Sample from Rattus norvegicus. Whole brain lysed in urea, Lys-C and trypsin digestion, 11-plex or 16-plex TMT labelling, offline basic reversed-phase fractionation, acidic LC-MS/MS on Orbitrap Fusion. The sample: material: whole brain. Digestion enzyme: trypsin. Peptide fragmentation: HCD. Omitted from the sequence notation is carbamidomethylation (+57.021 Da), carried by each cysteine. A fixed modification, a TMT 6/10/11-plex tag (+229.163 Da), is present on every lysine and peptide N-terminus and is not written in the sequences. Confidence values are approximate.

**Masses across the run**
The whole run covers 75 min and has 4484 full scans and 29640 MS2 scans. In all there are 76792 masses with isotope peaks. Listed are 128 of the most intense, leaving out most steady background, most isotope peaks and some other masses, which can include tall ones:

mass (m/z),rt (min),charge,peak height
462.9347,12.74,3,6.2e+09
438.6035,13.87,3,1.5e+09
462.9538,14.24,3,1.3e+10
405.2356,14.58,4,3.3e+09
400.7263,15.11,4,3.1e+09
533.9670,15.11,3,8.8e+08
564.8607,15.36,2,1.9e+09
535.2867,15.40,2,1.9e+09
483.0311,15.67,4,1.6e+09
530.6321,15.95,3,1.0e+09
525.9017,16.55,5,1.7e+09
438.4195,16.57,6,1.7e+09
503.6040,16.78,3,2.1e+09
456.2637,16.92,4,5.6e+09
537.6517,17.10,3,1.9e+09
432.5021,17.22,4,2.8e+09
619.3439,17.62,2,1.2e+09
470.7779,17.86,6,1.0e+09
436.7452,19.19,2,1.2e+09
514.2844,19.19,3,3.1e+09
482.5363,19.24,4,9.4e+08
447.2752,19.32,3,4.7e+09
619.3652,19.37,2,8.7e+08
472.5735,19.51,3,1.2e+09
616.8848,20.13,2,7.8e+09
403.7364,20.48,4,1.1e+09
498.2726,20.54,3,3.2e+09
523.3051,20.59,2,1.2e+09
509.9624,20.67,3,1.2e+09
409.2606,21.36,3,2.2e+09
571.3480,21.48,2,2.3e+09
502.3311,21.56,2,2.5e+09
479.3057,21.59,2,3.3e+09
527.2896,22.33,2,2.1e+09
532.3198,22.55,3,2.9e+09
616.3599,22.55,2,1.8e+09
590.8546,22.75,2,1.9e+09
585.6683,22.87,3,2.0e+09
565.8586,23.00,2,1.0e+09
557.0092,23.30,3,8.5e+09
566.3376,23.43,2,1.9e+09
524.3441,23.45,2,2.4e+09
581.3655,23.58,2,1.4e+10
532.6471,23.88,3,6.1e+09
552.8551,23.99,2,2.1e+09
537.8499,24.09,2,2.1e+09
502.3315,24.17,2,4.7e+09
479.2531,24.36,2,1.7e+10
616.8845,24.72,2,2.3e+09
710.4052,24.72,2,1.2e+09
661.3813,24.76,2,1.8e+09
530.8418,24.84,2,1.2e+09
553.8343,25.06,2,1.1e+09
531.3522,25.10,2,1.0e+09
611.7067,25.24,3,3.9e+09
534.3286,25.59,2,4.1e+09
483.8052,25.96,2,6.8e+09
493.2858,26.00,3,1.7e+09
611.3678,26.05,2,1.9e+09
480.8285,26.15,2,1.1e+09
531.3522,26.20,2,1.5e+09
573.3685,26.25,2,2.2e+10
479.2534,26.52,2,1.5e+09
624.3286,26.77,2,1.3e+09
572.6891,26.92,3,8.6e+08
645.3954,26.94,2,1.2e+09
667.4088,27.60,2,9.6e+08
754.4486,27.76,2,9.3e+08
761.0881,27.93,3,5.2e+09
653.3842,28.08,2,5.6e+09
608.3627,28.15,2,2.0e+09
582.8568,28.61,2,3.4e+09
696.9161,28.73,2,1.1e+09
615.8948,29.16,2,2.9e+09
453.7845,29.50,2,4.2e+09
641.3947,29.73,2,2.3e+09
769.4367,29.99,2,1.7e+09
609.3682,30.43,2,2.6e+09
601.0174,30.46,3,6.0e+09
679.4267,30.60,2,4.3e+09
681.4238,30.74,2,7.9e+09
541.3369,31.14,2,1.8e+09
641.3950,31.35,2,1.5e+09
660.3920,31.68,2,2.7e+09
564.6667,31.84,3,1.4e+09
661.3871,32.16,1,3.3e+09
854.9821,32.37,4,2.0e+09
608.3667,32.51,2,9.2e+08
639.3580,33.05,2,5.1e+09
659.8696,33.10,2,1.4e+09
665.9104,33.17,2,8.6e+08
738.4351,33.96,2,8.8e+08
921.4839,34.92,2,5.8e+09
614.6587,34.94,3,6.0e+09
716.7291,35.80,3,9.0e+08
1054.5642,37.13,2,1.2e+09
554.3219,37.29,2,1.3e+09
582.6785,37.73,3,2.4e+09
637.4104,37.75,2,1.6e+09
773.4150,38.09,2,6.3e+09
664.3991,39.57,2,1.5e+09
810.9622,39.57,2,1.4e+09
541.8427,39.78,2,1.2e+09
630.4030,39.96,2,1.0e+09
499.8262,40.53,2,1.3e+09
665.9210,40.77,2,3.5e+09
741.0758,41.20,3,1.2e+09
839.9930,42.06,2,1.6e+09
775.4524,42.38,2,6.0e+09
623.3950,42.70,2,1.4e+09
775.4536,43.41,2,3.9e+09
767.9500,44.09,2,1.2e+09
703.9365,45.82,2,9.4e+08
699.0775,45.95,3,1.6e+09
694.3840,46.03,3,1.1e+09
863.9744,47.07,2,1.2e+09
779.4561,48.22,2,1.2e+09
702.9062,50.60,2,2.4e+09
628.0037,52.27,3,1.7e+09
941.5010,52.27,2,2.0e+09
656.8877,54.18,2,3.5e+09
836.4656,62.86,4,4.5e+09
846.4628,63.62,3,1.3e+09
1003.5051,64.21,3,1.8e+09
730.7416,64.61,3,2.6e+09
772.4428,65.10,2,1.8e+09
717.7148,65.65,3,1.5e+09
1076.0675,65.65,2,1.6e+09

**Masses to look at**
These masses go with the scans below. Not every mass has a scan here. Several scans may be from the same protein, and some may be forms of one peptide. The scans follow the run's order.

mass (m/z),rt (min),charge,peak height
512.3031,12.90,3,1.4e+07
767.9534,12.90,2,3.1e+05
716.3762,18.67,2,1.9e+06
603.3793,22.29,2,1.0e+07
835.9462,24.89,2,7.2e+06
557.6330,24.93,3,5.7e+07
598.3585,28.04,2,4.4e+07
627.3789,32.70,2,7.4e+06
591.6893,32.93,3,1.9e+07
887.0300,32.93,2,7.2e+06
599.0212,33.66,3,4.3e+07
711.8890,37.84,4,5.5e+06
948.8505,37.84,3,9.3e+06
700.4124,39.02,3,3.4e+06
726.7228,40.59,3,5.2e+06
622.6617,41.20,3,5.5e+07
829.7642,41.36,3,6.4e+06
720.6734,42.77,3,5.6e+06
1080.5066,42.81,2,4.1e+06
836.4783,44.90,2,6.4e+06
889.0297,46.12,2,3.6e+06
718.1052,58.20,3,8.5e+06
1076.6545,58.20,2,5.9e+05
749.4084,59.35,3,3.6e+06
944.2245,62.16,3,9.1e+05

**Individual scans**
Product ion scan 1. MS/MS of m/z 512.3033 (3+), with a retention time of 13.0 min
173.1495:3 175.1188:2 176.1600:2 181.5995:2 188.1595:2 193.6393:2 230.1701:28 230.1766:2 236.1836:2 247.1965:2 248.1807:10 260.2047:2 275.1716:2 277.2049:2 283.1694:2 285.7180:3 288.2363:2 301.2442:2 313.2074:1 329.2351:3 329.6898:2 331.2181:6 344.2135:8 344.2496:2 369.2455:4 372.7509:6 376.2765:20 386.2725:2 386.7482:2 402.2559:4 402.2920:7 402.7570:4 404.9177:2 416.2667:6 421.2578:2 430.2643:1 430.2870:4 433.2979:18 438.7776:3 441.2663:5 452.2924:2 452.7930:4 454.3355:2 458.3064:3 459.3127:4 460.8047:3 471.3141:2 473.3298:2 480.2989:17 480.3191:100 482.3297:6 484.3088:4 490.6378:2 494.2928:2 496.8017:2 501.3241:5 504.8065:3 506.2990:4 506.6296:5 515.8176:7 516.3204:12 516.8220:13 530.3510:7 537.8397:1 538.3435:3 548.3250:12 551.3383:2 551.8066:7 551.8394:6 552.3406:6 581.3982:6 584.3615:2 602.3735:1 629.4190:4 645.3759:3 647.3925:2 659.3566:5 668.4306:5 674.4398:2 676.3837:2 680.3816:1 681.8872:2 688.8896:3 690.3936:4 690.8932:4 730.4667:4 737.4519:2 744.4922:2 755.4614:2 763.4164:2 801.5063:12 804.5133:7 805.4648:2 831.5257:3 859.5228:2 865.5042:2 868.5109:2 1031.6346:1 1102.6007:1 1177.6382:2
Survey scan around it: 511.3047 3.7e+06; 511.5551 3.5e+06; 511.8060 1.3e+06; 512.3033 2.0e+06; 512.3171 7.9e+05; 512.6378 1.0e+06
Annotation:
376.2765: y1 +K
433.2979: y2 +G
548.3250: y3 +D
676.3837: y4 +Q
763.4164: y5 +S
386.2725: b1 +R
193.6393: b1^2
386.7482: b5^2
859.5228: b6 +S
430.2643: b6^2
494.2928: b7^2 +Q
1102.6007: b8 +D
551.8066: b8^2
416.2667: y2-NH3
659.3566: y4-NH3
329.6898: y4-H2O^2
482.3297: b2-NH3
581.3982: b3-NH3
668.4306: b4-NH3
755.4614: b5-NH3
421.2578: b6-H2O^2
831.5257: a6
506.2990: parent-H2O^3
506.6296: parent-NH3^3
230.1701: whole tag
Candidate peptides:
1. RIVSSSQDGK [0.99]
Protein: Guanine nucleotide-binding protein subunit beta-5 (Gnb5, P62882)

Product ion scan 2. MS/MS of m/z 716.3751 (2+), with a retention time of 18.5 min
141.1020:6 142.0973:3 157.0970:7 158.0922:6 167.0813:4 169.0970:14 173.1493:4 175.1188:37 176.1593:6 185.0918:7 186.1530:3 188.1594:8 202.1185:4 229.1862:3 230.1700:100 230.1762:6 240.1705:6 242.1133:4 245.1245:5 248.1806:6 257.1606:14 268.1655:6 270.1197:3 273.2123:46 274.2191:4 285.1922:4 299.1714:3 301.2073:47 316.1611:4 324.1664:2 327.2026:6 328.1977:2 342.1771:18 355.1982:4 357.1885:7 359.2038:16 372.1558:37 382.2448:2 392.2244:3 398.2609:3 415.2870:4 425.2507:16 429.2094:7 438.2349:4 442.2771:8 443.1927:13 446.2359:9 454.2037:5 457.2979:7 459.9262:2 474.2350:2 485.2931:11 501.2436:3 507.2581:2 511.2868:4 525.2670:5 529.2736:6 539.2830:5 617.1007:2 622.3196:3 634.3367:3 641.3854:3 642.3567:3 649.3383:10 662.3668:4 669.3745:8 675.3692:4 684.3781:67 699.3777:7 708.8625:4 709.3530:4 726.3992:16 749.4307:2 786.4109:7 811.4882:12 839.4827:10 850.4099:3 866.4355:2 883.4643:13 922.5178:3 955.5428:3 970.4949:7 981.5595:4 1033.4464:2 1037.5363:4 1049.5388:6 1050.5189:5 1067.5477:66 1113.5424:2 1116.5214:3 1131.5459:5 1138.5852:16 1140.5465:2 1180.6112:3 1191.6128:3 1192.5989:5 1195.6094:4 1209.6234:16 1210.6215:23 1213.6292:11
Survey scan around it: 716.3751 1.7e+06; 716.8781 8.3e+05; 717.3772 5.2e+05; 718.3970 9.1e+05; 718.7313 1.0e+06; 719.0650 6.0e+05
Annotation:
175.1188: y1 +R
359.2038: y3 +PS
446.2359: y4 +S
850.4099: y8
474.2350: y9^2 +P
1131.5459: y11 +PS
301.2073: b1 +A
398.2609: b2 +P
485.2931: b3 +S
669.3745: b5 +PS
726.3992: b6 +G
839.4827: b7 +L
158.0922: y1-NH3
245.1245: y2-NH3
342.1771: y3-NH3
429.2094: y4-NH3
529.2736: y5-CH4SO
642.3567: y6-CH4SO
699.3777: y7-CH4SO
786.4109: y8-CH4SO
883.4643: y9-CH4SO
970.4949: y10-CH4SO
1067.5477: y11-CH4SO
1113.5424: y11-H2O
922.5178: b8-CH4SO
273.2123: a1
457.2979: a3
641.3854: a5
811.4882: a7
684.3781: parent-CH4SO^2
242.1133: internal PSG
355.1982: internal PSGL
539.2830: internal PSPSGL
230.1700: whole tag
Candidate peptides:
1. APSPSGLM[Oxidation]SPSR [0.99]
Protein: Calmodulin regulated spectrin-associated protein family, member 3 (Camsap3, A0A8I6AHT4)

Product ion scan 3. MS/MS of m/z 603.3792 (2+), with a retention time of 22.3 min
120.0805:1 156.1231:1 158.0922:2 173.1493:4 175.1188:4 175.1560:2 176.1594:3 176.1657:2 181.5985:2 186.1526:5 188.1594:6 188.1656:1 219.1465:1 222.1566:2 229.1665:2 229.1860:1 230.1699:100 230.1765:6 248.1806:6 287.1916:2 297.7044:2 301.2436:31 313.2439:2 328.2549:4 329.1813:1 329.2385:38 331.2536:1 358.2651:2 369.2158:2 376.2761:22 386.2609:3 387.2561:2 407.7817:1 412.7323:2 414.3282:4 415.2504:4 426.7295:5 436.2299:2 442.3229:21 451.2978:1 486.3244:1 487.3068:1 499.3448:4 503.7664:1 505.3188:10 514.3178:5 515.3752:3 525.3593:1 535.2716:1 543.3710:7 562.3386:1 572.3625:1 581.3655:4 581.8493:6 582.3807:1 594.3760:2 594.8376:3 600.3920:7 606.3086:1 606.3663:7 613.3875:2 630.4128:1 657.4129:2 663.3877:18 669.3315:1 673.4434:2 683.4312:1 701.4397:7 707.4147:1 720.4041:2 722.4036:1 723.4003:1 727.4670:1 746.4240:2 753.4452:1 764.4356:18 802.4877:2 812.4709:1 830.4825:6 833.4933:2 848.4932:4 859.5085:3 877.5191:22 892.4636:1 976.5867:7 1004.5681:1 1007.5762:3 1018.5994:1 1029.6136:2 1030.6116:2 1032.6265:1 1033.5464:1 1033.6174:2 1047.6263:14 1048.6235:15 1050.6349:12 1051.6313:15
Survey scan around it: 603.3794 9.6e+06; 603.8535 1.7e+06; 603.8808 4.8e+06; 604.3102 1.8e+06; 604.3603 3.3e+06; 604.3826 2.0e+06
Annotation:
376.2761: y1 +K
505.3188: y2 +E
606.3663: y3 +T
663.3877: y4 +G
764.4356: y5 +T
877.5191: y6 +L
329.2385: b1 +V
442.3229: b2 +L
543.3710: b3 +T
600.3920: b4 +G
701.4397: b5 +T
830.4825: b6 +E
358.2651: y1-H2O
487.3068: y2-H2O
746.4240: y5-H2O
859.5085: y6-H2O
525.3593: b3-H2O
582.3807: b4-H2O
683.4312: b5-H2O
812.4709: b6-H2O
301.2436: a1
414.3282: a2
515.3752: a3
673.4434: a5
802.4877: a6
594.3760: parent-H2O^2
230.1699: whole tag
Candidate peptides:
1. VLTGTEK [0.99]
Protein: P-type phospholipid transporter (Abca1, A0A8I5ZLK5)

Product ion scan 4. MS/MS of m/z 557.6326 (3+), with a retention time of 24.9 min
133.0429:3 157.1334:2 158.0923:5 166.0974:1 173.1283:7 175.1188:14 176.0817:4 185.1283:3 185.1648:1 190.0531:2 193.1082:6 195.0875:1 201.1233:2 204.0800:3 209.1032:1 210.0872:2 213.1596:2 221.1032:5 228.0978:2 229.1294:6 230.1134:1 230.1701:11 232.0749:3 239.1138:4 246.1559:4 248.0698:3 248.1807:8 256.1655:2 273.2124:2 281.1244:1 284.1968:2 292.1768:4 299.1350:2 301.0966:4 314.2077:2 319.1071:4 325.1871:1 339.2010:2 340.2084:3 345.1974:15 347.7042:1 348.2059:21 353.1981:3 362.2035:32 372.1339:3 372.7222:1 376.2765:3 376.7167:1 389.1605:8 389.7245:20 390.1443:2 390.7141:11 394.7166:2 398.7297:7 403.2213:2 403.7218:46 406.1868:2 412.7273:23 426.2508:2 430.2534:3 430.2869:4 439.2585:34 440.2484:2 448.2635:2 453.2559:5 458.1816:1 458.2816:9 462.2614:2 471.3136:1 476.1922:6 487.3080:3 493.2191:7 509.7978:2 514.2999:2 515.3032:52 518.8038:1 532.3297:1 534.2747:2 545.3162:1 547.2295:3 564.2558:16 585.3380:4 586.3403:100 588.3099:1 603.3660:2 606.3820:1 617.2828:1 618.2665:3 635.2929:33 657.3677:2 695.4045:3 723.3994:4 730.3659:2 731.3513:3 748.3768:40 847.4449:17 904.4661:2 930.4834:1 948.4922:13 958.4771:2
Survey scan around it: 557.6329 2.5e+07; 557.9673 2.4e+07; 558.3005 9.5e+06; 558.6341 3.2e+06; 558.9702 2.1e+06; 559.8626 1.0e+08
Annotation:
175.1188: y1 +R
246.1559: y2 +A
406.1868: y3 +C
493.2191: y4 +S
564.2558: y5 +A
635.2929: y6 +A
748.3768: y7 +L
847.4449: y8 +V
948.4922: y9 +T
345.1974: b1 +D
458.2816: b2 +L
515.3032: b3 +G
586.3403: b4 +A
723.3994: b5 +H
362.2035: b5^2
412.7273: b6^2 +T
462.2614: b7^2 +V
518.8038: b8^2 +L
158.0923: y1-NH3
229.1294: y2-NH3
389.1605: y3-NH3
476.1922: y4-NH3
547.2295: y5-NH3
617.2828: y6-H2O
618.2665: y6-NH3
730.3659: y7-H2O
731.3513: y7-NH3
930.4834: y9-H2O
534.2747: y10-H2O^2
353.1981: b5-H2O^2
403.7218: b6-H2O^2
453.2559: b7-H2O^2
509.7978: b8-H2O^2
545.3162: b9-H2O^2
430.2869: a2
487.3080: a3
695.4045: a5
157.1334: internal LA-CO
173.1283: internal TV-CO
185.1283: internal LA
185.1648: internal VL-CO
201.1233: internal TV
204.0800: internal CA-CO
209.1032: internal AH
213.1596: internal VL
221.1032: internal HT-H2O
230.1134: internal AAS
232.0749: internal CA
239.1138: internal HT
248.0698: internal SC
256.1655: internal LAA
284.1968: internal VLA
301.0966: internal ASC-H2O
314.2077: internal TVL
319.1071: internal ASC
390.1443: internal AASC
133.0429: C(cam) immonium
230.1701: whole tag
Candidate peptides:
1. DLGAHTVLAASCAR [0.99]
Protein: Protein THEM6 (Them6, Q5XIE1)

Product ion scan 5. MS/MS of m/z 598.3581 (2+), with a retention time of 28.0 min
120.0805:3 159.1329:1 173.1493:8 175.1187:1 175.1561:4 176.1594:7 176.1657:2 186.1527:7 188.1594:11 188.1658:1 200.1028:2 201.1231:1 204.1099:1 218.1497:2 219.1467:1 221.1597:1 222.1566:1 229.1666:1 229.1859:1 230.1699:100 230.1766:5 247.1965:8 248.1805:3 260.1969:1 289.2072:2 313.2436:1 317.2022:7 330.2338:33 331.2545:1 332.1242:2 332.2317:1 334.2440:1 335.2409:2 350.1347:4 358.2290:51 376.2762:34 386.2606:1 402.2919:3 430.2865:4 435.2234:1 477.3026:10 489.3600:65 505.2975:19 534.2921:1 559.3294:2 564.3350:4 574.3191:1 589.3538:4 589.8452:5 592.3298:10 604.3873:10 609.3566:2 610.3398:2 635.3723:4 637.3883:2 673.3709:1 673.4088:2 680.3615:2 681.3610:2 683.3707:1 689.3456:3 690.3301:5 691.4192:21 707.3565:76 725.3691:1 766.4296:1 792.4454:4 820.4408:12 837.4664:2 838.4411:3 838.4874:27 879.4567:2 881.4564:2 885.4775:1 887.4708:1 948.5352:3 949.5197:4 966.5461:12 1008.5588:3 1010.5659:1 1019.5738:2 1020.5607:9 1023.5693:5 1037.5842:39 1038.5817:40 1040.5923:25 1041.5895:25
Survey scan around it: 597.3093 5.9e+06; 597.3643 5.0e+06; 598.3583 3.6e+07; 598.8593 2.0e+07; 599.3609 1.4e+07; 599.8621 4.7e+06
Annotation:
376.2762: y1 +K
637.3883: y4 +GGF
766.4296: y5 +E
317.2022: b1 +S
430.2865: b2 +L
559.3294: b3 +E
673.3709: b5 +GG
820.4408: b6 +F
289.2072: a1
402.2919: a2
792.4454: a6
589.3538: parent-H2O^2
589.8452: parent-NH3^2
120.0805: F immonium
230.1699: whole tag
Candidate peptides:
1. SLEGGFK [0.65]
Protein: Pogo transposable element derived with ZNF domain (Pogz, A0ABK0LDR4), if the peptide is right

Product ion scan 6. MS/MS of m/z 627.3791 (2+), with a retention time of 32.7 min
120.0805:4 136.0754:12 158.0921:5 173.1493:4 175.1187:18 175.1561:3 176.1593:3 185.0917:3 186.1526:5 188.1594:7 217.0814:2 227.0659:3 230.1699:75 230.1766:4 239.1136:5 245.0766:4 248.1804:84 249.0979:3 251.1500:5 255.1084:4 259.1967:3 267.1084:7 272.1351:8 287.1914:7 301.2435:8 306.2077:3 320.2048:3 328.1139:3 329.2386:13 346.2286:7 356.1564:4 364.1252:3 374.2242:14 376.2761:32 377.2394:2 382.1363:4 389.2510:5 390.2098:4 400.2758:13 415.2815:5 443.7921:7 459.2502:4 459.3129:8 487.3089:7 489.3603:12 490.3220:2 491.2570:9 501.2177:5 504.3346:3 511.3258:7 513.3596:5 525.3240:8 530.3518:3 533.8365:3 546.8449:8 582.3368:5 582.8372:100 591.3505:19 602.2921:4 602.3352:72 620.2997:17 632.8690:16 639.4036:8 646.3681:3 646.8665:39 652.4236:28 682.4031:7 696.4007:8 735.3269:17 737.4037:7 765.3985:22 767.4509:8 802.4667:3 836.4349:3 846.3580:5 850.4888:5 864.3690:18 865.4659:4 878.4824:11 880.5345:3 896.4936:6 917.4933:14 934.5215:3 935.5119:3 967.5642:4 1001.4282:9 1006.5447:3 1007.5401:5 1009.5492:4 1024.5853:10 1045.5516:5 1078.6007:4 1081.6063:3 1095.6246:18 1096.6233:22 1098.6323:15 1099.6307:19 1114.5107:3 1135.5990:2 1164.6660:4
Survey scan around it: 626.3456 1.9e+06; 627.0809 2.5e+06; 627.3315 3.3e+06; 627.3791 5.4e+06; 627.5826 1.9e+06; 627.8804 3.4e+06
Annotation:
376.2761: y1 +K
489.3603: y2 +L
652.4236: y3 +Y
767.4509: y4 +D
880.5345: y5 +L
967.5642: y6 +S
287.1914: b1 +G
374.2242: b2 +S
487.3089: b3 +L
602.3352: b4 +D
765.3985: b5 +Y
878.4824: b6 +L
259.1967: a1
346.2286: a2
459.3129: a3
737.4037: a5
850.4888: a6
136.0754: Y immonium
230.1699: whole tag
Candidate peptides:
1. GSLDYLK [0.99]
Protein: Leucine zipper protein 1 (Luzp1, Q9ESV1)

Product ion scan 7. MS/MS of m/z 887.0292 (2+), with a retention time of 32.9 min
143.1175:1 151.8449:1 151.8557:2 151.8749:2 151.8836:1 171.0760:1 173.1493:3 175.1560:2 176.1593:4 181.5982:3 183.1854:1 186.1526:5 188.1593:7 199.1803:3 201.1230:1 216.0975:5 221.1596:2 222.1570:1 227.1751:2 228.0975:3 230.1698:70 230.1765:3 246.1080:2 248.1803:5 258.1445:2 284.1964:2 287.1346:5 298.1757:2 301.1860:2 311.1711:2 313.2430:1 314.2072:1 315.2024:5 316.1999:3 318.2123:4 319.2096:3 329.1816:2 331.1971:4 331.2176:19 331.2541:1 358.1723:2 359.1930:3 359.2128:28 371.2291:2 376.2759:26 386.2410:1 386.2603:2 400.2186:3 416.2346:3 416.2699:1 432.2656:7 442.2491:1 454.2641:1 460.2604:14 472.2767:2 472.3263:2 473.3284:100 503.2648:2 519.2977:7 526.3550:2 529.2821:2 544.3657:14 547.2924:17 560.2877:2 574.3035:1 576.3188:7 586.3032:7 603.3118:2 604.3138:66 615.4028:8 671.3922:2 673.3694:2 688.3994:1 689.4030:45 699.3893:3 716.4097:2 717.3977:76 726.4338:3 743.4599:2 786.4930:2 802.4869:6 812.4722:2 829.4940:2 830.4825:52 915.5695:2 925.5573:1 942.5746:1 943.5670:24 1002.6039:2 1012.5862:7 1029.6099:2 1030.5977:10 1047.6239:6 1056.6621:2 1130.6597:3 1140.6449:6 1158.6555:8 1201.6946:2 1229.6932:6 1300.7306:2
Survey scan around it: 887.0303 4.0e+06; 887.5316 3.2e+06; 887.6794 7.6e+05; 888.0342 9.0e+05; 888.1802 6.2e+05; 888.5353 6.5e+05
Annotation:
376.2759: y1 +K
473.3284: y2 +P
544.3657: y3 +A
615.4028: y4 +A
743.4599: y5 +Q
1056.6621: y8 +ILS
359.2128: b1 +E
460.2604: b2 +T
547.2924: b3 +S
604.3138: b4 +G
717.3977: b5 +I
830.4825: b6 +I
943.5670: b7 +L
1030.5977: b8 +S
1158.6555: b9 +Q
1229.6932: b10 +A
1300.7306: b11 +A
526.3550: y3-H2O
726.4338: y5-NH3
442.2491: b2-H2O
529.2821: b3-H2O
586.3032: b4-H2O
699.3893: b5-H2O
812.4722: b6-H2O
925.5573: b7-H2O
1012.5862: b8-H2O
1140.6449: b9-H2O
331.2176: a1
432.2656: a2
519.2977: a3
576.3188: a4
689.4030: a5
802.4869: a6
915.5695: a7
1002.6039: a8
1130.6597: a9
1201.6946: a10
199.1803: internal II-CO
201.1230: internal LS
216.0975: internal SQ
227.1751: internal II
228.0975: internal TSG-H2O
246.1080: internal TSG
258.1445: internal SGI
284.1964: internal GII
287.1346: internal SQA
311.1711: internal LSQ-H2O
314.2072: internal ILS
329.1816: internal LSQ
358.1723: internal SQAA
359.1930: internal TSGI
371.2291: internal SGII
400.2186: internal LSQA
230.1698: whole tag
Candidate peptides:
1. ETSGIILSQAAPK [0.99]
Protein: 11-beta-hydroxysteroid dehydrogenase 1 (Hsd11b1, P16232)

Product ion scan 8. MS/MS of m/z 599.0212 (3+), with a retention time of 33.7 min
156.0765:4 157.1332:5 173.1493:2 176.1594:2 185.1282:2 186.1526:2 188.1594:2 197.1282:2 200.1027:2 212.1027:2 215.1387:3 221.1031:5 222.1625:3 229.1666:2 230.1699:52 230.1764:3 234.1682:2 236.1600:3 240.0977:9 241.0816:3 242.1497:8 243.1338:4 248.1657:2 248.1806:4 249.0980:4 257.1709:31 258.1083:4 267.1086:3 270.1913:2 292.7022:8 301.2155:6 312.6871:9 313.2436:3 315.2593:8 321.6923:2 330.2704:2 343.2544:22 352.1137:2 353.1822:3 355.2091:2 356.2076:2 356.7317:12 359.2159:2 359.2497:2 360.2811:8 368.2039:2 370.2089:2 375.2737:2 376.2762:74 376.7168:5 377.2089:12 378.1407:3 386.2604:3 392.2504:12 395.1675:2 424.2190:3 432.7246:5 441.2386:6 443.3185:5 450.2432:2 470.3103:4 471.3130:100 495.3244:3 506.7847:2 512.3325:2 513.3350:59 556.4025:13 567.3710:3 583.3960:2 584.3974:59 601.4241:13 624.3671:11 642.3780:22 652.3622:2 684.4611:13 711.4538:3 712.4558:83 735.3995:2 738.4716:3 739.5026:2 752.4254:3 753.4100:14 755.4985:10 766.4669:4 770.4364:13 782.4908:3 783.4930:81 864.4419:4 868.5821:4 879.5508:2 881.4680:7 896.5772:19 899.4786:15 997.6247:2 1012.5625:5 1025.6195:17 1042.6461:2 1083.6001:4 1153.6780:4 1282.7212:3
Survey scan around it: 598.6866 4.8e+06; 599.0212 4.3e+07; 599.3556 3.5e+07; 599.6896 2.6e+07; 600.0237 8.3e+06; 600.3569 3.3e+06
Annotation:
376.2762: y1 +K
513.3350: y2 +H
257.1709: y2^2
642.3780: y3 +E
321.6923: y3^2
770.4364: y4 +Q
899.4786: y5 +E
450.2432: y5^2
1012.5625: y6 +L
506.7847: y6^2
1083.6001: y7 +A
343.2544: b1 +L
471.3130: b2 +Q
584.3974: b3 +L
712.4558: b4 +Q
783.4930: b5 +A
896.5772: b6 +L
1025.6195: b7 +E
1153.6780: b8 +Q
1282.7212: b9 +E
359.2497: y1-NH3
495.3244: y2-H2O
624.3671: y3-H2O
312.6871: y3-H2O^2
752.4254: y4-H2O
753.4100: y4-NH3
376.7168: y4-H2O^2
377.2089: y4-NH3^2
881.4680: y5-H2O
441.2386: y5-H2O^2
567.3710: b3-NH3
766.4669: b5-NH3
879.5508: b6-NH3
315.2593: a1
443.3185: a2
556.4025: a3
684.4611: a4
755.4985: a5
868.5821: a6
997.6247: a7
157.1332: internal AL-CO
185.1282: internal AL
200.1027: internal QA
215.1387: internal LE-CO
240.0977: internal EQ-H2O
242.1497: internal QL
243.1338: internal LE
249.0980: internal EH-H2O
258.1083: internal EQ
267.1086: internal EH
370.2089: internal QLQ
395.1675: internal QEH
230.1699: whole tag
Candidate peptides:
1. LQLQALEQEHK [0.99]
Protein: Cortactin-binding protein 2 (Cttnbp2, Q2IBD4)

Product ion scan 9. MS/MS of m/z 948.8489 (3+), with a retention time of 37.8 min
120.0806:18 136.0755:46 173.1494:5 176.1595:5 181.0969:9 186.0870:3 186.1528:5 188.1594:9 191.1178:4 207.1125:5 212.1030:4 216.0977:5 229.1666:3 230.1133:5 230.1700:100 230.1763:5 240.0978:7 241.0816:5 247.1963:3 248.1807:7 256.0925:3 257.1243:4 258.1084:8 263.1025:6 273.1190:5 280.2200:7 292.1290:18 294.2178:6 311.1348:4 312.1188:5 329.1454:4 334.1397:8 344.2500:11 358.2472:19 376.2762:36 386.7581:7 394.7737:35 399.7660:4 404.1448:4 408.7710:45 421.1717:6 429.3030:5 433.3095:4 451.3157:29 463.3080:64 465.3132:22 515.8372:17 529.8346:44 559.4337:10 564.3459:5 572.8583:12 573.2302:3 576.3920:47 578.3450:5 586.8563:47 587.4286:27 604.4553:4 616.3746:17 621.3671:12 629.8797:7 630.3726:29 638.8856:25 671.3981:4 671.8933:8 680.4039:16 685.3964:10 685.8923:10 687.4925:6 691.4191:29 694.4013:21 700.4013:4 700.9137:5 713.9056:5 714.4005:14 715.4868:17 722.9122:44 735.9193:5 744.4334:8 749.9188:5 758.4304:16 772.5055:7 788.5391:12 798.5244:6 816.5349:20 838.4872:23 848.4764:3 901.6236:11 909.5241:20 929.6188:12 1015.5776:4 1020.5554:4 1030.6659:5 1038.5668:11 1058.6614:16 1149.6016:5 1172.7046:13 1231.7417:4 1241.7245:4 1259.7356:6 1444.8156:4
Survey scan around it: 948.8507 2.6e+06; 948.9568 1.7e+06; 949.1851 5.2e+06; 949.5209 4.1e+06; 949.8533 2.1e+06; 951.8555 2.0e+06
Annotation:
376.2762: y1 +K
463.3080: y2 +S
576.3920: y3 +I
691.4191: y4 +D
838.4872: y5 +F
909.5241: y6 +A
1038.5668: y7 +E
587.4286: b1 +K
294.2178: b1^2
715.4868: b2 +Q
358.2472: b2^2
816.5349: b3 +T
408.7710: b3^2
929.6188: b4 +I
465.3132: b4^2
1058.6614: b5 +E
529.8346: b5^2
1172.7046: b6 +N
586.8563: b6^2
1259.7356: b7 +S
630.3726: b7^2
694.4013: b8^2 +Q
1444.8156: b9 +G
722.9122: b9^2
758.4304: b10^2 +A
1020.5554: y7-H2O
1149.6016: y8-NH3
798.5244: b3-H2O
399.7660: b3-H2O^2
578.3450: b6-NH3^2
1241.7245: b7-H2O
621.3671: b7-H2O^2
685.3964: b8-H2O^2
685.8923: b8-NH3^2
713.9056: b9-H2O^2
714.4005: b9-NH3^2
749.9188: b10-NH3^2
559.4337: a1
687.4925: a2
788.5391: a3
901.6236: a4
1030.6659: a5
1231.7417: a7
186.0870: internal QG
212.1030: internal QT-H2O
216.0977: internal SQ
230.1133: internal QT
240.0978: internal QE-H2O
257.1243: internal QGA
258.1084: internal QE
263.1025: internal FD
273.1190: internal SQG
292.1290: internal YQ
311.1348: internal QEA-H2O
329.1454: internal QEA
334.1397: internal AFD
421.1717: internal YQE
120.0806: F immonium
136.0755: Y immonium
230.1700: whole tag
Candidate peptides:
1. KQTIENSQGAYQEAFDISK [0.99]
Protein: 14-3-3 protein theta (Ywhaq, P68255)

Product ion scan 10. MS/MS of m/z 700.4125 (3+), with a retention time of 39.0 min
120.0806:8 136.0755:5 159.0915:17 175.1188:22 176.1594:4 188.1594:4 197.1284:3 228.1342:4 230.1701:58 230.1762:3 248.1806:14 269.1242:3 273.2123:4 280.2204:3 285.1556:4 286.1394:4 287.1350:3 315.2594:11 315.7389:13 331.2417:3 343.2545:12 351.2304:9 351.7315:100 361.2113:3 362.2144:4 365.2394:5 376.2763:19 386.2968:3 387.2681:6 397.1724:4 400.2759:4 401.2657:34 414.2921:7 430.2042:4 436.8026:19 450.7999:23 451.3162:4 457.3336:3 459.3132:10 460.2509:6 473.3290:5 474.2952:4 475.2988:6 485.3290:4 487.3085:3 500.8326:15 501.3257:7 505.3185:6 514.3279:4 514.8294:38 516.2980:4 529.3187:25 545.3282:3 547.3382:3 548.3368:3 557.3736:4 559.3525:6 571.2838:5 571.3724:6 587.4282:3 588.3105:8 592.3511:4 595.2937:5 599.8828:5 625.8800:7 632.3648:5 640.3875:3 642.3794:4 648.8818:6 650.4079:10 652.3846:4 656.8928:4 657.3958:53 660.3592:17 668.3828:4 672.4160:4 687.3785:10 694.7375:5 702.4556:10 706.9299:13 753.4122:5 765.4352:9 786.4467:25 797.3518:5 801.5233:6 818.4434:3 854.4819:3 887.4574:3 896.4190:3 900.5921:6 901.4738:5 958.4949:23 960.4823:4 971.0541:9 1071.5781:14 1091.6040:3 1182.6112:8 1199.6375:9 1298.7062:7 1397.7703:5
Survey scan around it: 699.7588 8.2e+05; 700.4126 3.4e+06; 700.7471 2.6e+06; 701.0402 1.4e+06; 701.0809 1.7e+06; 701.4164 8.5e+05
Annotation:
175.1188: y1 +R
460.2509: y4 +GVE
588.3105: y5 +Q
687.3785: y6 +V
786.4467: y7 +V
901.4738: y8 +D
958.4949: y9 +G
1071.5781: y10 +L
1199.6375: y11 +Q
1298.7062: y12 +V
1397.7703: y13 +V
587.4282: b1 +K
702.4556: b2 +D
351.7315: b2^2
801.5233: b3 +V
401.2657: b3^2
900.5921: b4 +V
450.7999: b4^2
514.8294: b5^2 +Q
571.3724: b6^2 +L
599.8828: b7^2 +G
657.3958: b8^2 +D
706.9299: b9^2 +V
287.1350: y2-NH3
571.2838: y5-NH3
1182.6112: y11-NH3
648.8818: b8-NH3^2
694.7375: parent-NH3^3
228.1342: internal VQ
285.1556: internal VQG
286.1394: internal LGD
230.1701: whole tag
Candidate peptides:
1. KDVVQLGDVVQGVER [0.99]
Protein: Sirtuin 3 (Sirt3, A0A8I5XWT5)

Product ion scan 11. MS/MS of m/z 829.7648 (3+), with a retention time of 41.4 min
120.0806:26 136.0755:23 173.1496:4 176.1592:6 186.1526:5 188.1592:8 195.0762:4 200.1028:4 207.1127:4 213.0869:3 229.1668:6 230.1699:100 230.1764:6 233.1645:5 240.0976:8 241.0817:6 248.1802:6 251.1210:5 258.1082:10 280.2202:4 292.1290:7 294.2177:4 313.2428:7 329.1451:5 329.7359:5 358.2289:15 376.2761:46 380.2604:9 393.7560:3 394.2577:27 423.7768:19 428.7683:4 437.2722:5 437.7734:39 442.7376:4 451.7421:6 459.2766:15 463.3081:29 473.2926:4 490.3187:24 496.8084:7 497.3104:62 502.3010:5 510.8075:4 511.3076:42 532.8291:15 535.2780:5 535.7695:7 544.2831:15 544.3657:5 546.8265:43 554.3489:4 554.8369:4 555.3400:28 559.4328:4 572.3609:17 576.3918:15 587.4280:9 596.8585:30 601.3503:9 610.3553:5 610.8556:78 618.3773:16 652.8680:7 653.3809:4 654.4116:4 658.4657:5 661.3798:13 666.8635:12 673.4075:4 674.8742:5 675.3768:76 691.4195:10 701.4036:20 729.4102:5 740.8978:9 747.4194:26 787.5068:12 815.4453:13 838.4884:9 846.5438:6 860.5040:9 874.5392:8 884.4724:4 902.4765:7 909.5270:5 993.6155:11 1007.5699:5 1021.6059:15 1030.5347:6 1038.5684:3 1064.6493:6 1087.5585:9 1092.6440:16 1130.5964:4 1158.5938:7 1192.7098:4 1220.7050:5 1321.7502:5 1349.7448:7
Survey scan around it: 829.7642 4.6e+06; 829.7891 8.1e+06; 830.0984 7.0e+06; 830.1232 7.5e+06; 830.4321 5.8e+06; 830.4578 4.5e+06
Compared with scan 9, this peptide measures about 357.25 Da lighter. The peaks in common include that scan's y1, y2, y3, y4, y5, y6 and y7. Shifted by that mass: scan 9's b2 to 358.2289 (b1 here), b3 to 459.2766 (b2 here), b4 to 572.3609 (b3 here), b5 to 701.4036 (b4 here), b6 to 815.4453 (b5 here).
Annotation:
376.2761: y1 +K
463.3081: y2 +S
576.3918: y3 +I
691.4195: y4 +D
838.4884: y5 +F
909.5270: y6 +A
1038.5684: y7 +E
358.2289: b1 +Q
459.2766: b2 +T
572.3609: b3 +I
701.4036: b4 +E
815.4453: b5 +N
902.4765: b6 +S
1030.5347: b7 +Q
1087.5585: b8 +G
1158.5938: b9 +A
673.4075: y4-H2O
554.3489: b3-H2O
555.3400: b3-NH3
884.4724: b6-H2O
544.3657: a3
1130.5964: a9
292.1290: internal GAY
329.1451: internal QEA
120.0806: F immonium
136.0755: Y immonium
230.1699: whole tag
Candidate peptides:
1. QTIENSQGAYQEAFDISK [0.99]
Protein: 14-3-3 protein theta (Ywhaq, P68255)

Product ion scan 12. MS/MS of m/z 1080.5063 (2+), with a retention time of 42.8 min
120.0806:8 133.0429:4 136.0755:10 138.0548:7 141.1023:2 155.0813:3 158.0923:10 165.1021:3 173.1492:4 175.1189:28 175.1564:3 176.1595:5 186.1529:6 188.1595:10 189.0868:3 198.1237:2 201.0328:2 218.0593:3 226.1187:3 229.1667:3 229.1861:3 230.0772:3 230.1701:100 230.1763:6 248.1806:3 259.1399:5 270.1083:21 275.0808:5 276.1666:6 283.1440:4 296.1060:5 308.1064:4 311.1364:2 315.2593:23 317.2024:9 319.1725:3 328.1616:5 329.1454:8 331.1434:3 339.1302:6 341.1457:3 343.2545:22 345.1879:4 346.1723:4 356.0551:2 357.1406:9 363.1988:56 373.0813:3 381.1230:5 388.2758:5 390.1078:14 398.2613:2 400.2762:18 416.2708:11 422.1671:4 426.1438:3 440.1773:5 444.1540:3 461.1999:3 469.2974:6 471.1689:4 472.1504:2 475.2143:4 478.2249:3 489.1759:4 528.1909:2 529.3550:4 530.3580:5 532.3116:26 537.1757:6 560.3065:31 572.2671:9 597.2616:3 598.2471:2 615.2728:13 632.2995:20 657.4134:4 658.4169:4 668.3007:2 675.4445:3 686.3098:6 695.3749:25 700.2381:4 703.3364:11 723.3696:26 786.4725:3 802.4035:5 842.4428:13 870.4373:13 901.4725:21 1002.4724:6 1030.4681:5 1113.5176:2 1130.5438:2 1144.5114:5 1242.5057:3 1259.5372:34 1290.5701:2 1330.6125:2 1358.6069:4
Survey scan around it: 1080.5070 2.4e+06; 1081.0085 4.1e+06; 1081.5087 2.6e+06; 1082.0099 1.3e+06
Annotation:
175.1189: y1 +R
276.1666: y2 +T
363.1988: y3 +S
478.2249: y4 +D
632.2995: y6 +PG
703.3364: y7 +A
802.4035: y8 +V
901.4725: y9 +V
1130.5438: y11 +ND
1290.5701: y12 +C
343.2545: b1 +L
400.2762: b2 +G
560.3065: b3 +C
723.3696: b4 +Y
870.4373: b5 +F
1030.4681: b6 +C
1144.5114: b7 +N
1259.5372: b8 +D
1358.6069: b9 +V
158.0923: y1-NH3
259.1399: y2-NH3
345.1879: y3-H2O
346.1723: y3-NH3
461.1999: y4-NH3
615.2728: y6-NH3
686.3098: y7-NH3
1113.5176: y11-NH3
1242.5057: b8-NH3
315.2593: a1
532.3116: a3
695.3749: a4
842.4428: a5
1002.4724: a6
1330.6125: a9
155.0813: internal PG
189.0868: internal ST
218.0593: internal GC
226.1187: internal APG
230.0772: internal ND
270.1083: internal PGD
275.0808: internal CN
283.1440: internal YF-CO
308.1064: internal FC
311.1364: internal YF
329.1454: internal NDV
341.1457: internal APGD
357.1406: internal PGDS
381.1230: internal GCY
390.1078: internal CND
471.1689: internal CYF
489.1759: internal CNDV
528.1909: internal GCYF
537.1757: internal FCND
120.0806: F immonium
133.0429: C(cam) immonium
136.0755: Y immonium
230.1701: whole tag
Candidate peptides:
1. LGCYFCNDVVAPGDSTR [0.99]
Protein: Ubiquitin-like modifier-activating enzyme ATG7 (Atg7, Q641Y5)

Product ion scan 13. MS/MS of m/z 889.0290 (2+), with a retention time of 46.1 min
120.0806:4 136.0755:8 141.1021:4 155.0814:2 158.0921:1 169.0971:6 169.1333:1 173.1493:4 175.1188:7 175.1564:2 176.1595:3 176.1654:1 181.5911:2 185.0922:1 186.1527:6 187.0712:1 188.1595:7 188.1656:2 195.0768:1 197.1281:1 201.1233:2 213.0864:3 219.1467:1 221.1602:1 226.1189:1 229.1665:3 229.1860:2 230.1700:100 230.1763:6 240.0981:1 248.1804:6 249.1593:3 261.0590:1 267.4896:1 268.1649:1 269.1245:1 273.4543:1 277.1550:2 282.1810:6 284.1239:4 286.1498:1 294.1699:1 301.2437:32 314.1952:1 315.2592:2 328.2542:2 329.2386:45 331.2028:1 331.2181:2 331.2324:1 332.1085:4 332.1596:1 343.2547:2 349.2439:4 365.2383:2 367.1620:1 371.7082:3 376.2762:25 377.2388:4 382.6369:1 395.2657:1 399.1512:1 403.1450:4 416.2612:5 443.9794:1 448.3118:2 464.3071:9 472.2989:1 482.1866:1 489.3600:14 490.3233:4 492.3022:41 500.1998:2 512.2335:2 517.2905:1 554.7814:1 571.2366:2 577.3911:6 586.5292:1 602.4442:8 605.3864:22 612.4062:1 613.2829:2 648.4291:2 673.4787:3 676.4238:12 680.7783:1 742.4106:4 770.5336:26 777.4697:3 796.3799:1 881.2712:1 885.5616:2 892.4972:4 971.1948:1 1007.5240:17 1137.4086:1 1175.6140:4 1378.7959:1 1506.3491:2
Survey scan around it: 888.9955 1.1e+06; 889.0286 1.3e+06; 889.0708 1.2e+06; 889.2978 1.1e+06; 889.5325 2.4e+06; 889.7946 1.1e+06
Annotation:
376.2762: y1 +K
489.3600: y2 +L
602.4442: y3 +L
673.4787: y4 +A
770.5336: y5 +P
885.5616: y6 +D
329.2386: b1 +V
492.3022: b2 +Y
605.3864: b3 +L
676.4238: b4 +A
777.4697: b5 +T
892.4972: b6 +D
1007.5240: b7 +D
1175.6140: b9 +PA
301.2437: a1
464.3071: a2
577.3911: a3
648.4291: a4
141.1021: internal PA-CO
169.0971: internal PA
185.0922: internal DP-CO
213.0864: internal DP
249.1593: internal YL-CO
277.1550: internal YL
282.1810: internal PAL
284.1239: internal DPA
332.1085: internal TDD
395.2657: internal PALL
399.1512: internal DDPA
403.1450: internal ATDD
136.0755: Y immonium
230.1700: whole tag
Candidate peptides:
1. VYLATDDPALLK [0.99]
Protein: Alpha-(1,6)-fucosyltransferase (Fut8, Q6EV76)

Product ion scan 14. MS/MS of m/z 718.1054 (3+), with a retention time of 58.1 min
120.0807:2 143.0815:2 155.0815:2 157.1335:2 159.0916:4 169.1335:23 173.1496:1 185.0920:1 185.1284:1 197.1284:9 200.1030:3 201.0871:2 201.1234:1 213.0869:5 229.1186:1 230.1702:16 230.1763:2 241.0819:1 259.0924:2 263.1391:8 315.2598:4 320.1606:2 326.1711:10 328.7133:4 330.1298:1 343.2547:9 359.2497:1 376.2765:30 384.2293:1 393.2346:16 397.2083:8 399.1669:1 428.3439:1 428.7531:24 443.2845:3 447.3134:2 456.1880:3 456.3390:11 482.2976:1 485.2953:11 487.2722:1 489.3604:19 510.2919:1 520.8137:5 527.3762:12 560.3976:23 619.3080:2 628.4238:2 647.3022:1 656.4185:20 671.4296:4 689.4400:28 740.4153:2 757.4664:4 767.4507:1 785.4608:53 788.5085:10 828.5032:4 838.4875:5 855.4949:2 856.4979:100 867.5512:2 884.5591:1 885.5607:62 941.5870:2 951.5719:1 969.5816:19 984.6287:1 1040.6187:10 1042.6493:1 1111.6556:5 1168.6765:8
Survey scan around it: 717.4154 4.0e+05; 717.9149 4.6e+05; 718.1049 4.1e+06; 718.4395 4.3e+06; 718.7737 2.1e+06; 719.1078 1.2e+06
Annotation:
376.2765: y1 +K
489.3604: y2 +L
560.3976: y3 +A
689.4400: y4 +E
788.5085: y5 +V
885.5607: y6 +P
443.2845: y6^2
984.6287: y7 +V
343.2547: b1 +I
456.3390: b2 +I
527.3762: b3 +A
656.4185: b4 +E
785.4608: b5 +E
856.4979: b6 +A
969.5816: b7 +I
1040.6187: b8 +A
1111.6556: b9 +A
1168.6765: b10 +G
359.2497: y1-NH3
671.4296: y4-H2O
867.5512: y6-H2O
767.4507: b5-H2O
838.4875: b6-H2O
951.5719: b7-H2O
315.2598: a1
428.3439: a2
628.4238: a4
757.4664: a5
828.5032: a6
941.5870: a7
143.0815: internal AA
157.1335: internal IA-CO
169.1335: internal VP-CO
185.1284: internal IA
197.1284: internal VP
200.1030: internal AAG
201.0871: internal AE
201.1234: internal VE-CO
229.1186: internal VE
241.0819: internal EE-H2O
259.0924: internal EE
326.1711: internal PVE
330.1298: internal AEE
397.2083: internal PVEA
510.2919: internal PVEAL
230.1702: whole tag
Candidate peptides:
1. IIAEEAIAAGVPVEALK [0.99]
Protein: Guanylate cyclase soluble subunit alpha-1 (Q8CJD2)

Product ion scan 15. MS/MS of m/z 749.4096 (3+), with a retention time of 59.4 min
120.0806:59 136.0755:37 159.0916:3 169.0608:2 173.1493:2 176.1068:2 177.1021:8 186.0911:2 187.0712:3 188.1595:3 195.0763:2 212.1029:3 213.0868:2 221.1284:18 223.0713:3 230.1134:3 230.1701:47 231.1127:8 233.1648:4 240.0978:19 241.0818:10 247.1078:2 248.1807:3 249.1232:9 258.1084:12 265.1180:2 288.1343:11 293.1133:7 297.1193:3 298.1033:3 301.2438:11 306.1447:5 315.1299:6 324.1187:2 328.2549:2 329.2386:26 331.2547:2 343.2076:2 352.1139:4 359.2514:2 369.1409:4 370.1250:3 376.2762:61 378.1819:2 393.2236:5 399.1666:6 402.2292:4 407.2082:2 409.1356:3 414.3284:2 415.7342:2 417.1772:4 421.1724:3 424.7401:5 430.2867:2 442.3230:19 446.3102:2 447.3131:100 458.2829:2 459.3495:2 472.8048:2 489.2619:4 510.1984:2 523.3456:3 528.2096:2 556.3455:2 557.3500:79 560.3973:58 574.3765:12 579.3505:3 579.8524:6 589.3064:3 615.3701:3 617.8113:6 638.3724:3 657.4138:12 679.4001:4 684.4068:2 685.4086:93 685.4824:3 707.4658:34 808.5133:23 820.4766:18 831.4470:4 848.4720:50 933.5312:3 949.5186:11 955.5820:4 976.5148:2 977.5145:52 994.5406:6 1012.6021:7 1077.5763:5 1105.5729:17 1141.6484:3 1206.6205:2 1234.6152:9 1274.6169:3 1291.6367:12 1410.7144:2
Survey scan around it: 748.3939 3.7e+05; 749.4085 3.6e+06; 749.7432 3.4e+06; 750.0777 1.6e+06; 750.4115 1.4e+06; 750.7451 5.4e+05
Annotation:
376.2762: y1 +K
447.3131: y2 +A
560.3973: y3 +L
707.4658: y4 +F
808.5133: y5 +T
955.5820: y6 +F
1012.6021: y7 +G
1141.6484: y8 +E
329.2386: b1 +V
442.3230: b2 +L
557.3500: b3 +D
685.4086: b4 +Q
848.4720: b5 +Y
977.5145: b6 +E
1105.5729: b7 +Q
1234.6152: b8 +E
1291.6367: b9 +G
359.2514: y1-NH3
430.2867: y2-NH3
831.4470: b5-NH3
1274.6169: b9-NH3
301.2438: a1
414.3284: a2
657.4138: a4
820.4766: a5
949.5186: a6
1077.5763: a7
1206.6205: a8
169.0608: internal EG-H2O
187.0712: internal EG
221.1284: internal FT-CO
230.1134: internal EQ-CO
231.1127: internal FT-H2O
240.0978: internal EQ-H2O
249.1232: internal FT
258.1084: internal EQ
265.1180: internal YE-CO
288.1343: internal GFT-H2O
293.1133: internal YE
297.1193: internal QEG-H2O
306.1447: internal GFT
315.1299: internal QEG
421.1724: internal QYE
120.0806: F immonium
136.0755: Y immonium
230.1701: whole tag
Candidate peptides:
1. VLDQYEQEGFTFLAK [0.99]
Protein: Ubiquitin-like modifier-activating enzyme ATG7 (Atg7, Q641Y5)

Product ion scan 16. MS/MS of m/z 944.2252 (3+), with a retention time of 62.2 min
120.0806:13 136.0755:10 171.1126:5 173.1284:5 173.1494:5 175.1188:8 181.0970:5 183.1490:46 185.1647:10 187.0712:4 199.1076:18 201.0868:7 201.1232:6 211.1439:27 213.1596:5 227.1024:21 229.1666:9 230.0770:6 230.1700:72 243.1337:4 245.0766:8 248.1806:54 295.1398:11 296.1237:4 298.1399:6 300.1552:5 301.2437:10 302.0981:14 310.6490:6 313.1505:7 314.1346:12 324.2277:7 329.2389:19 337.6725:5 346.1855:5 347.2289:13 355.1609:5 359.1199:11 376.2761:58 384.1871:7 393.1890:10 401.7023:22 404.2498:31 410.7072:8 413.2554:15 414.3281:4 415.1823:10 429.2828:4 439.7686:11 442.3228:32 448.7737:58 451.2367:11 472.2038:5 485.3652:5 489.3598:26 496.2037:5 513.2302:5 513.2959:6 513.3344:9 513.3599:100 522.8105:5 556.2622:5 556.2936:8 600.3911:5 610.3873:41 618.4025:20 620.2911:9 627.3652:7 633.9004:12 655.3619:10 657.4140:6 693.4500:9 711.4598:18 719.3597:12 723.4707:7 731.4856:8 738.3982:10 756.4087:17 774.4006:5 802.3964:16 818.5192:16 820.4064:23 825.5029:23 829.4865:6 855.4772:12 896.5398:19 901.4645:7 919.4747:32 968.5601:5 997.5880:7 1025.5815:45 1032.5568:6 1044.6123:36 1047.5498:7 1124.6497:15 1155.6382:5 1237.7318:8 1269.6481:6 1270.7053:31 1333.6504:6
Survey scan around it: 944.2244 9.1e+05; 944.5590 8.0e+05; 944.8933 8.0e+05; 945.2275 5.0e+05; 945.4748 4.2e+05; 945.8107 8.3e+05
Annotation:
376.2761: y1 +K
489.3598: y2 +L
618.4025: y3 +E
731.4856: y4 +L
818.5192: y5 +S
1044.6123: y7 +PE
522.8105: y7^2
1270.7053: y9 +PE
329.2389: b1 +V
442.3228: b2 +I
513.3599: b3 +A
711.4598: b5 +PT
825.5029: b6 +N
896.5398: b7 +A
1025.5815: b8 +E
1124.6497: b9 +V
1237.7318: b10 +L
600.3911: y3-H2O
1155.6382: y8-H2O
693.4500: b5-H2O
301.2437: a1
414.3281: a2
485.3652: a3
997.5880: a8
295.1398: internal PTN-H2O
296.1237: internal PES-H2O
300.1552: internal AEV
313.1505: internal PTN
314.1346: internal PES
324.2277: internal LPI
384.1871: internal APTN
513.2302: internal PTNAE
556.2622: internal PESLE
230.1700: whole tag
Candidate peptides:
1. VIAPTNAEVLPILPEPESLELK [0.99]
Protein: MAP kinase-activating death domain protein (Madd, O08873)

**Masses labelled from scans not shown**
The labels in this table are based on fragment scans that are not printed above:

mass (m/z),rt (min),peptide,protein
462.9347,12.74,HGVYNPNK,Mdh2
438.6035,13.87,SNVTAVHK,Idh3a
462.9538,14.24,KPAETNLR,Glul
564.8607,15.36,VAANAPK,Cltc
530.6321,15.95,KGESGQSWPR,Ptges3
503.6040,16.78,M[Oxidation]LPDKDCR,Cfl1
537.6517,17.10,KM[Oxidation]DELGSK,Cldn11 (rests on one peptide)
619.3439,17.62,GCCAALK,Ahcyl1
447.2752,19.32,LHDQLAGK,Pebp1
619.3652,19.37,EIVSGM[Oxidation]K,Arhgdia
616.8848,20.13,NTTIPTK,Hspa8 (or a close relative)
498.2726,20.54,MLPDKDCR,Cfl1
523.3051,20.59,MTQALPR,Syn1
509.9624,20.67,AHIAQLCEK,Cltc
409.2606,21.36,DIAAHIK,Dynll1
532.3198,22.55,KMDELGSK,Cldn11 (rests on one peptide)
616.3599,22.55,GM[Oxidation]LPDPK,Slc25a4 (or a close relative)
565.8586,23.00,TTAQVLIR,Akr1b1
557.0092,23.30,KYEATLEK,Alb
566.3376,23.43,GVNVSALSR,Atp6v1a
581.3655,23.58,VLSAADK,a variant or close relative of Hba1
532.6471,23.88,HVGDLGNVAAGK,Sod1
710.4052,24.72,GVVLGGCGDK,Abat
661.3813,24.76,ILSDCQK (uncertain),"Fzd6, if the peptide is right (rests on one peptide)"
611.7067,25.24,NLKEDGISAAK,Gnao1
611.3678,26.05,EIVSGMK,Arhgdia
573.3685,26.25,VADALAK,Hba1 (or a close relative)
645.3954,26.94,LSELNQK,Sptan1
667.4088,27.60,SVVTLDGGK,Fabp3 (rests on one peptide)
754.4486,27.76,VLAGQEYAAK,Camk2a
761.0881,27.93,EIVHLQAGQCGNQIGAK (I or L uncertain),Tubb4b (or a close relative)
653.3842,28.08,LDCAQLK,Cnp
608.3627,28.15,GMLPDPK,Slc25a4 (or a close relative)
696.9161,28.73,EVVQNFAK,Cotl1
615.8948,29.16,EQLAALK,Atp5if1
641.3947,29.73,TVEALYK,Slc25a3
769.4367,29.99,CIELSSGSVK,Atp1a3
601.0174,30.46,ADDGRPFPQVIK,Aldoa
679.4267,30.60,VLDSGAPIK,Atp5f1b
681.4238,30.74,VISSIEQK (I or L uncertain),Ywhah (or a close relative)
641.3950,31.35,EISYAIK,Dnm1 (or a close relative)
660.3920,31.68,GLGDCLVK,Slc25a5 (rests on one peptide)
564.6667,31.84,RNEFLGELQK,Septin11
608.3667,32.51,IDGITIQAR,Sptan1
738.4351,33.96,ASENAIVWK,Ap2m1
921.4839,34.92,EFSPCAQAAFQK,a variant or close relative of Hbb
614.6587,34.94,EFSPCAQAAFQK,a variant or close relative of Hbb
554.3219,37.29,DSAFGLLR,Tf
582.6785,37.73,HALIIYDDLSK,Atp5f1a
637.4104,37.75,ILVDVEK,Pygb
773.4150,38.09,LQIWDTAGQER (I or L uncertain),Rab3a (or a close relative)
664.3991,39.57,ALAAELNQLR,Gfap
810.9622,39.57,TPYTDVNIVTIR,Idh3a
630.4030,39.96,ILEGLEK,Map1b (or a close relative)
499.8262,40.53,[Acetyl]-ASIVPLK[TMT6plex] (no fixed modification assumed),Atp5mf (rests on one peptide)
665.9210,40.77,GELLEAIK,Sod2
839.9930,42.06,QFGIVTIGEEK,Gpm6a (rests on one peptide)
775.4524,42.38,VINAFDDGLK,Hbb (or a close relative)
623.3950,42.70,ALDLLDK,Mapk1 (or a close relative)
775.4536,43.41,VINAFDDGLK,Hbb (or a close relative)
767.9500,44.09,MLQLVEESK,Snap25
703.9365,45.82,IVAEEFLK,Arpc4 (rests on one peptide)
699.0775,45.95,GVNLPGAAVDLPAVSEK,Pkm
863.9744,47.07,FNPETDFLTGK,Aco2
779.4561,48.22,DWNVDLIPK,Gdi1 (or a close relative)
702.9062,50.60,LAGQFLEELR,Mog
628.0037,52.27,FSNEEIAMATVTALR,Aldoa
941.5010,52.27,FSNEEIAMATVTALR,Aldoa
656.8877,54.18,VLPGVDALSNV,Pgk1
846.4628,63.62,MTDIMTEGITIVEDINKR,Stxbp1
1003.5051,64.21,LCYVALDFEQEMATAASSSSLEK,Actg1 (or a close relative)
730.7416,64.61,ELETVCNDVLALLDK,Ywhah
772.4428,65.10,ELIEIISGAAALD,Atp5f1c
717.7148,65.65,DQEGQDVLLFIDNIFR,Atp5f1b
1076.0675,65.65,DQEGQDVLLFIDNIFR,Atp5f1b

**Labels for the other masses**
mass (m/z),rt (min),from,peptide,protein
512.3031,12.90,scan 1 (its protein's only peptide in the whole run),RIVSSSQDGK,Gnb5 (rests on one peptide)
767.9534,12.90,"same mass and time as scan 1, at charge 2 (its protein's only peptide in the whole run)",RIVSSSQDGK,Gnb5 (rests on one peptide)
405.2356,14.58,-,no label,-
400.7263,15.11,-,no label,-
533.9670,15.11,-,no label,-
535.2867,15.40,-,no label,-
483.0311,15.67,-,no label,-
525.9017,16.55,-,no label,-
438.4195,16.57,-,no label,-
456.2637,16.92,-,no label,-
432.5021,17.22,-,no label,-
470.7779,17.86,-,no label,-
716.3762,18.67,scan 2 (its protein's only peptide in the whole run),APSPSGLM[Oxidation]SPSR,Camsap3 (rests on one peptide)
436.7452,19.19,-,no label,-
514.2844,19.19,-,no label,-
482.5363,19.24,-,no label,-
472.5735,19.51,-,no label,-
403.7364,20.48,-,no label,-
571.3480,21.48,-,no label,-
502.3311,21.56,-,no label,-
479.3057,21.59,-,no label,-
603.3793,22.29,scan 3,VLTGTEK,Abca1
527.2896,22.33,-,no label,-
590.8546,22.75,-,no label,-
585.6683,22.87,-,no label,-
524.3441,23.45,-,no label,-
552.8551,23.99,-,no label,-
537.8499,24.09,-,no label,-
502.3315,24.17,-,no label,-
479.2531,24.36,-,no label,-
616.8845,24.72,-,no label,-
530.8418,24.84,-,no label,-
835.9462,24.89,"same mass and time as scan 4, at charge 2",DLGAHTVLAASCAR,Them6
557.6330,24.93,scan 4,DLGAHTVLAASCAR,Them6
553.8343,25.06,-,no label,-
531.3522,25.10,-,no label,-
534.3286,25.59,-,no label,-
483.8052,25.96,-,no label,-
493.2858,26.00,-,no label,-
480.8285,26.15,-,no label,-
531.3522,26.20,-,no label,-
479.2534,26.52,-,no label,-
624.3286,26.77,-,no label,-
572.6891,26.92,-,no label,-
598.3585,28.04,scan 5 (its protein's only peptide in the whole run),SLEGGFK (uncertain),"Pogz, if the peptide is right (rests on one peptide)"
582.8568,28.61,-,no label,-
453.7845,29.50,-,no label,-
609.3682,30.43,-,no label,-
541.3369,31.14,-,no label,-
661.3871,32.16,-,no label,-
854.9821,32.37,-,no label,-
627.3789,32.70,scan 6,GSLDYLK,Luzp1
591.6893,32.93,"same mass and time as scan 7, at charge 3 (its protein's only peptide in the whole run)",ETSGIILSQAAPK,Hsd11b1 (rests on one peptide)
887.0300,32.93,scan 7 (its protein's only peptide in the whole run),ETSGIILSQAAPK,Hsd11b1 (rests on one peptide)
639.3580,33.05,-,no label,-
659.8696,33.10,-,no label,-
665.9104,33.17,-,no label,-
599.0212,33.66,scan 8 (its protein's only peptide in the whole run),LQLQALEQEHK,Cttnbp2 (rests on one peptide)
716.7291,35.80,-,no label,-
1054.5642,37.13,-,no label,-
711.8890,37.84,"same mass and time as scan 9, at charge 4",KQTIENSQGAYQEAFDISK,Ywhaq
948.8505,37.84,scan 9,KQTIENSQGAYQEAFDISK,Ywhaq
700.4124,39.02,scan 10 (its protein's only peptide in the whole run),KDVVQLGDVVQGVER,Sirt3 (rests on one peptide)
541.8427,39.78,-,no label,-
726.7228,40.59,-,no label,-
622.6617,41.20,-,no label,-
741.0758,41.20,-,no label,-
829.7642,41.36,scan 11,QTIENSQGAYQEAFDISK,Ywhaq
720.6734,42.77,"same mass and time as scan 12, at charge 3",LGCYFCNDVVAPGDSTR,Atg7
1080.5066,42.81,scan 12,LGCYFCNDVVAPGDSTR,Atg7
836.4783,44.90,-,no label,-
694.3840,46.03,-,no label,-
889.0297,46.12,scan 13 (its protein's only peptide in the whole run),VYLATDDPALLK,Fut8 (rests on one peptide)
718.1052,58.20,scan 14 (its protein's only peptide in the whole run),IIAEEAIAAGVPVEALK,Guanylate cyclase soluble subunit alpha-1 (Q8CJD2) (rests on one peptide)
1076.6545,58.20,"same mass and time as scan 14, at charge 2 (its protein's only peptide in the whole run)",IIAEEAIAAGVPVEALK,Guanylate cyclase soluble subunit alpha-1 (Q8CJD2) (rests on one peptide)
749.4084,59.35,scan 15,VLDQYEQEGFTFLAK,Atg7
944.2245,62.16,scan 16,VIAPTNAEVLPILPEPESLELK,Madd
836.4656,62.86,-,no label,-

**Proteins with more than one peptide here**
- Scans 9 and 11: 2 peptides of 14-3-3 protein theta (Ywhaq, P68255). These scans cover residues 139-157 of its 245 residues.
- Scans 12 and 15: 2 peptides of Ubiquitin-like modifier-activating enzyme ATG7 (Atg7, Q641Y5). These scans cover residues 543-559 and 648-662 of its 698 residues.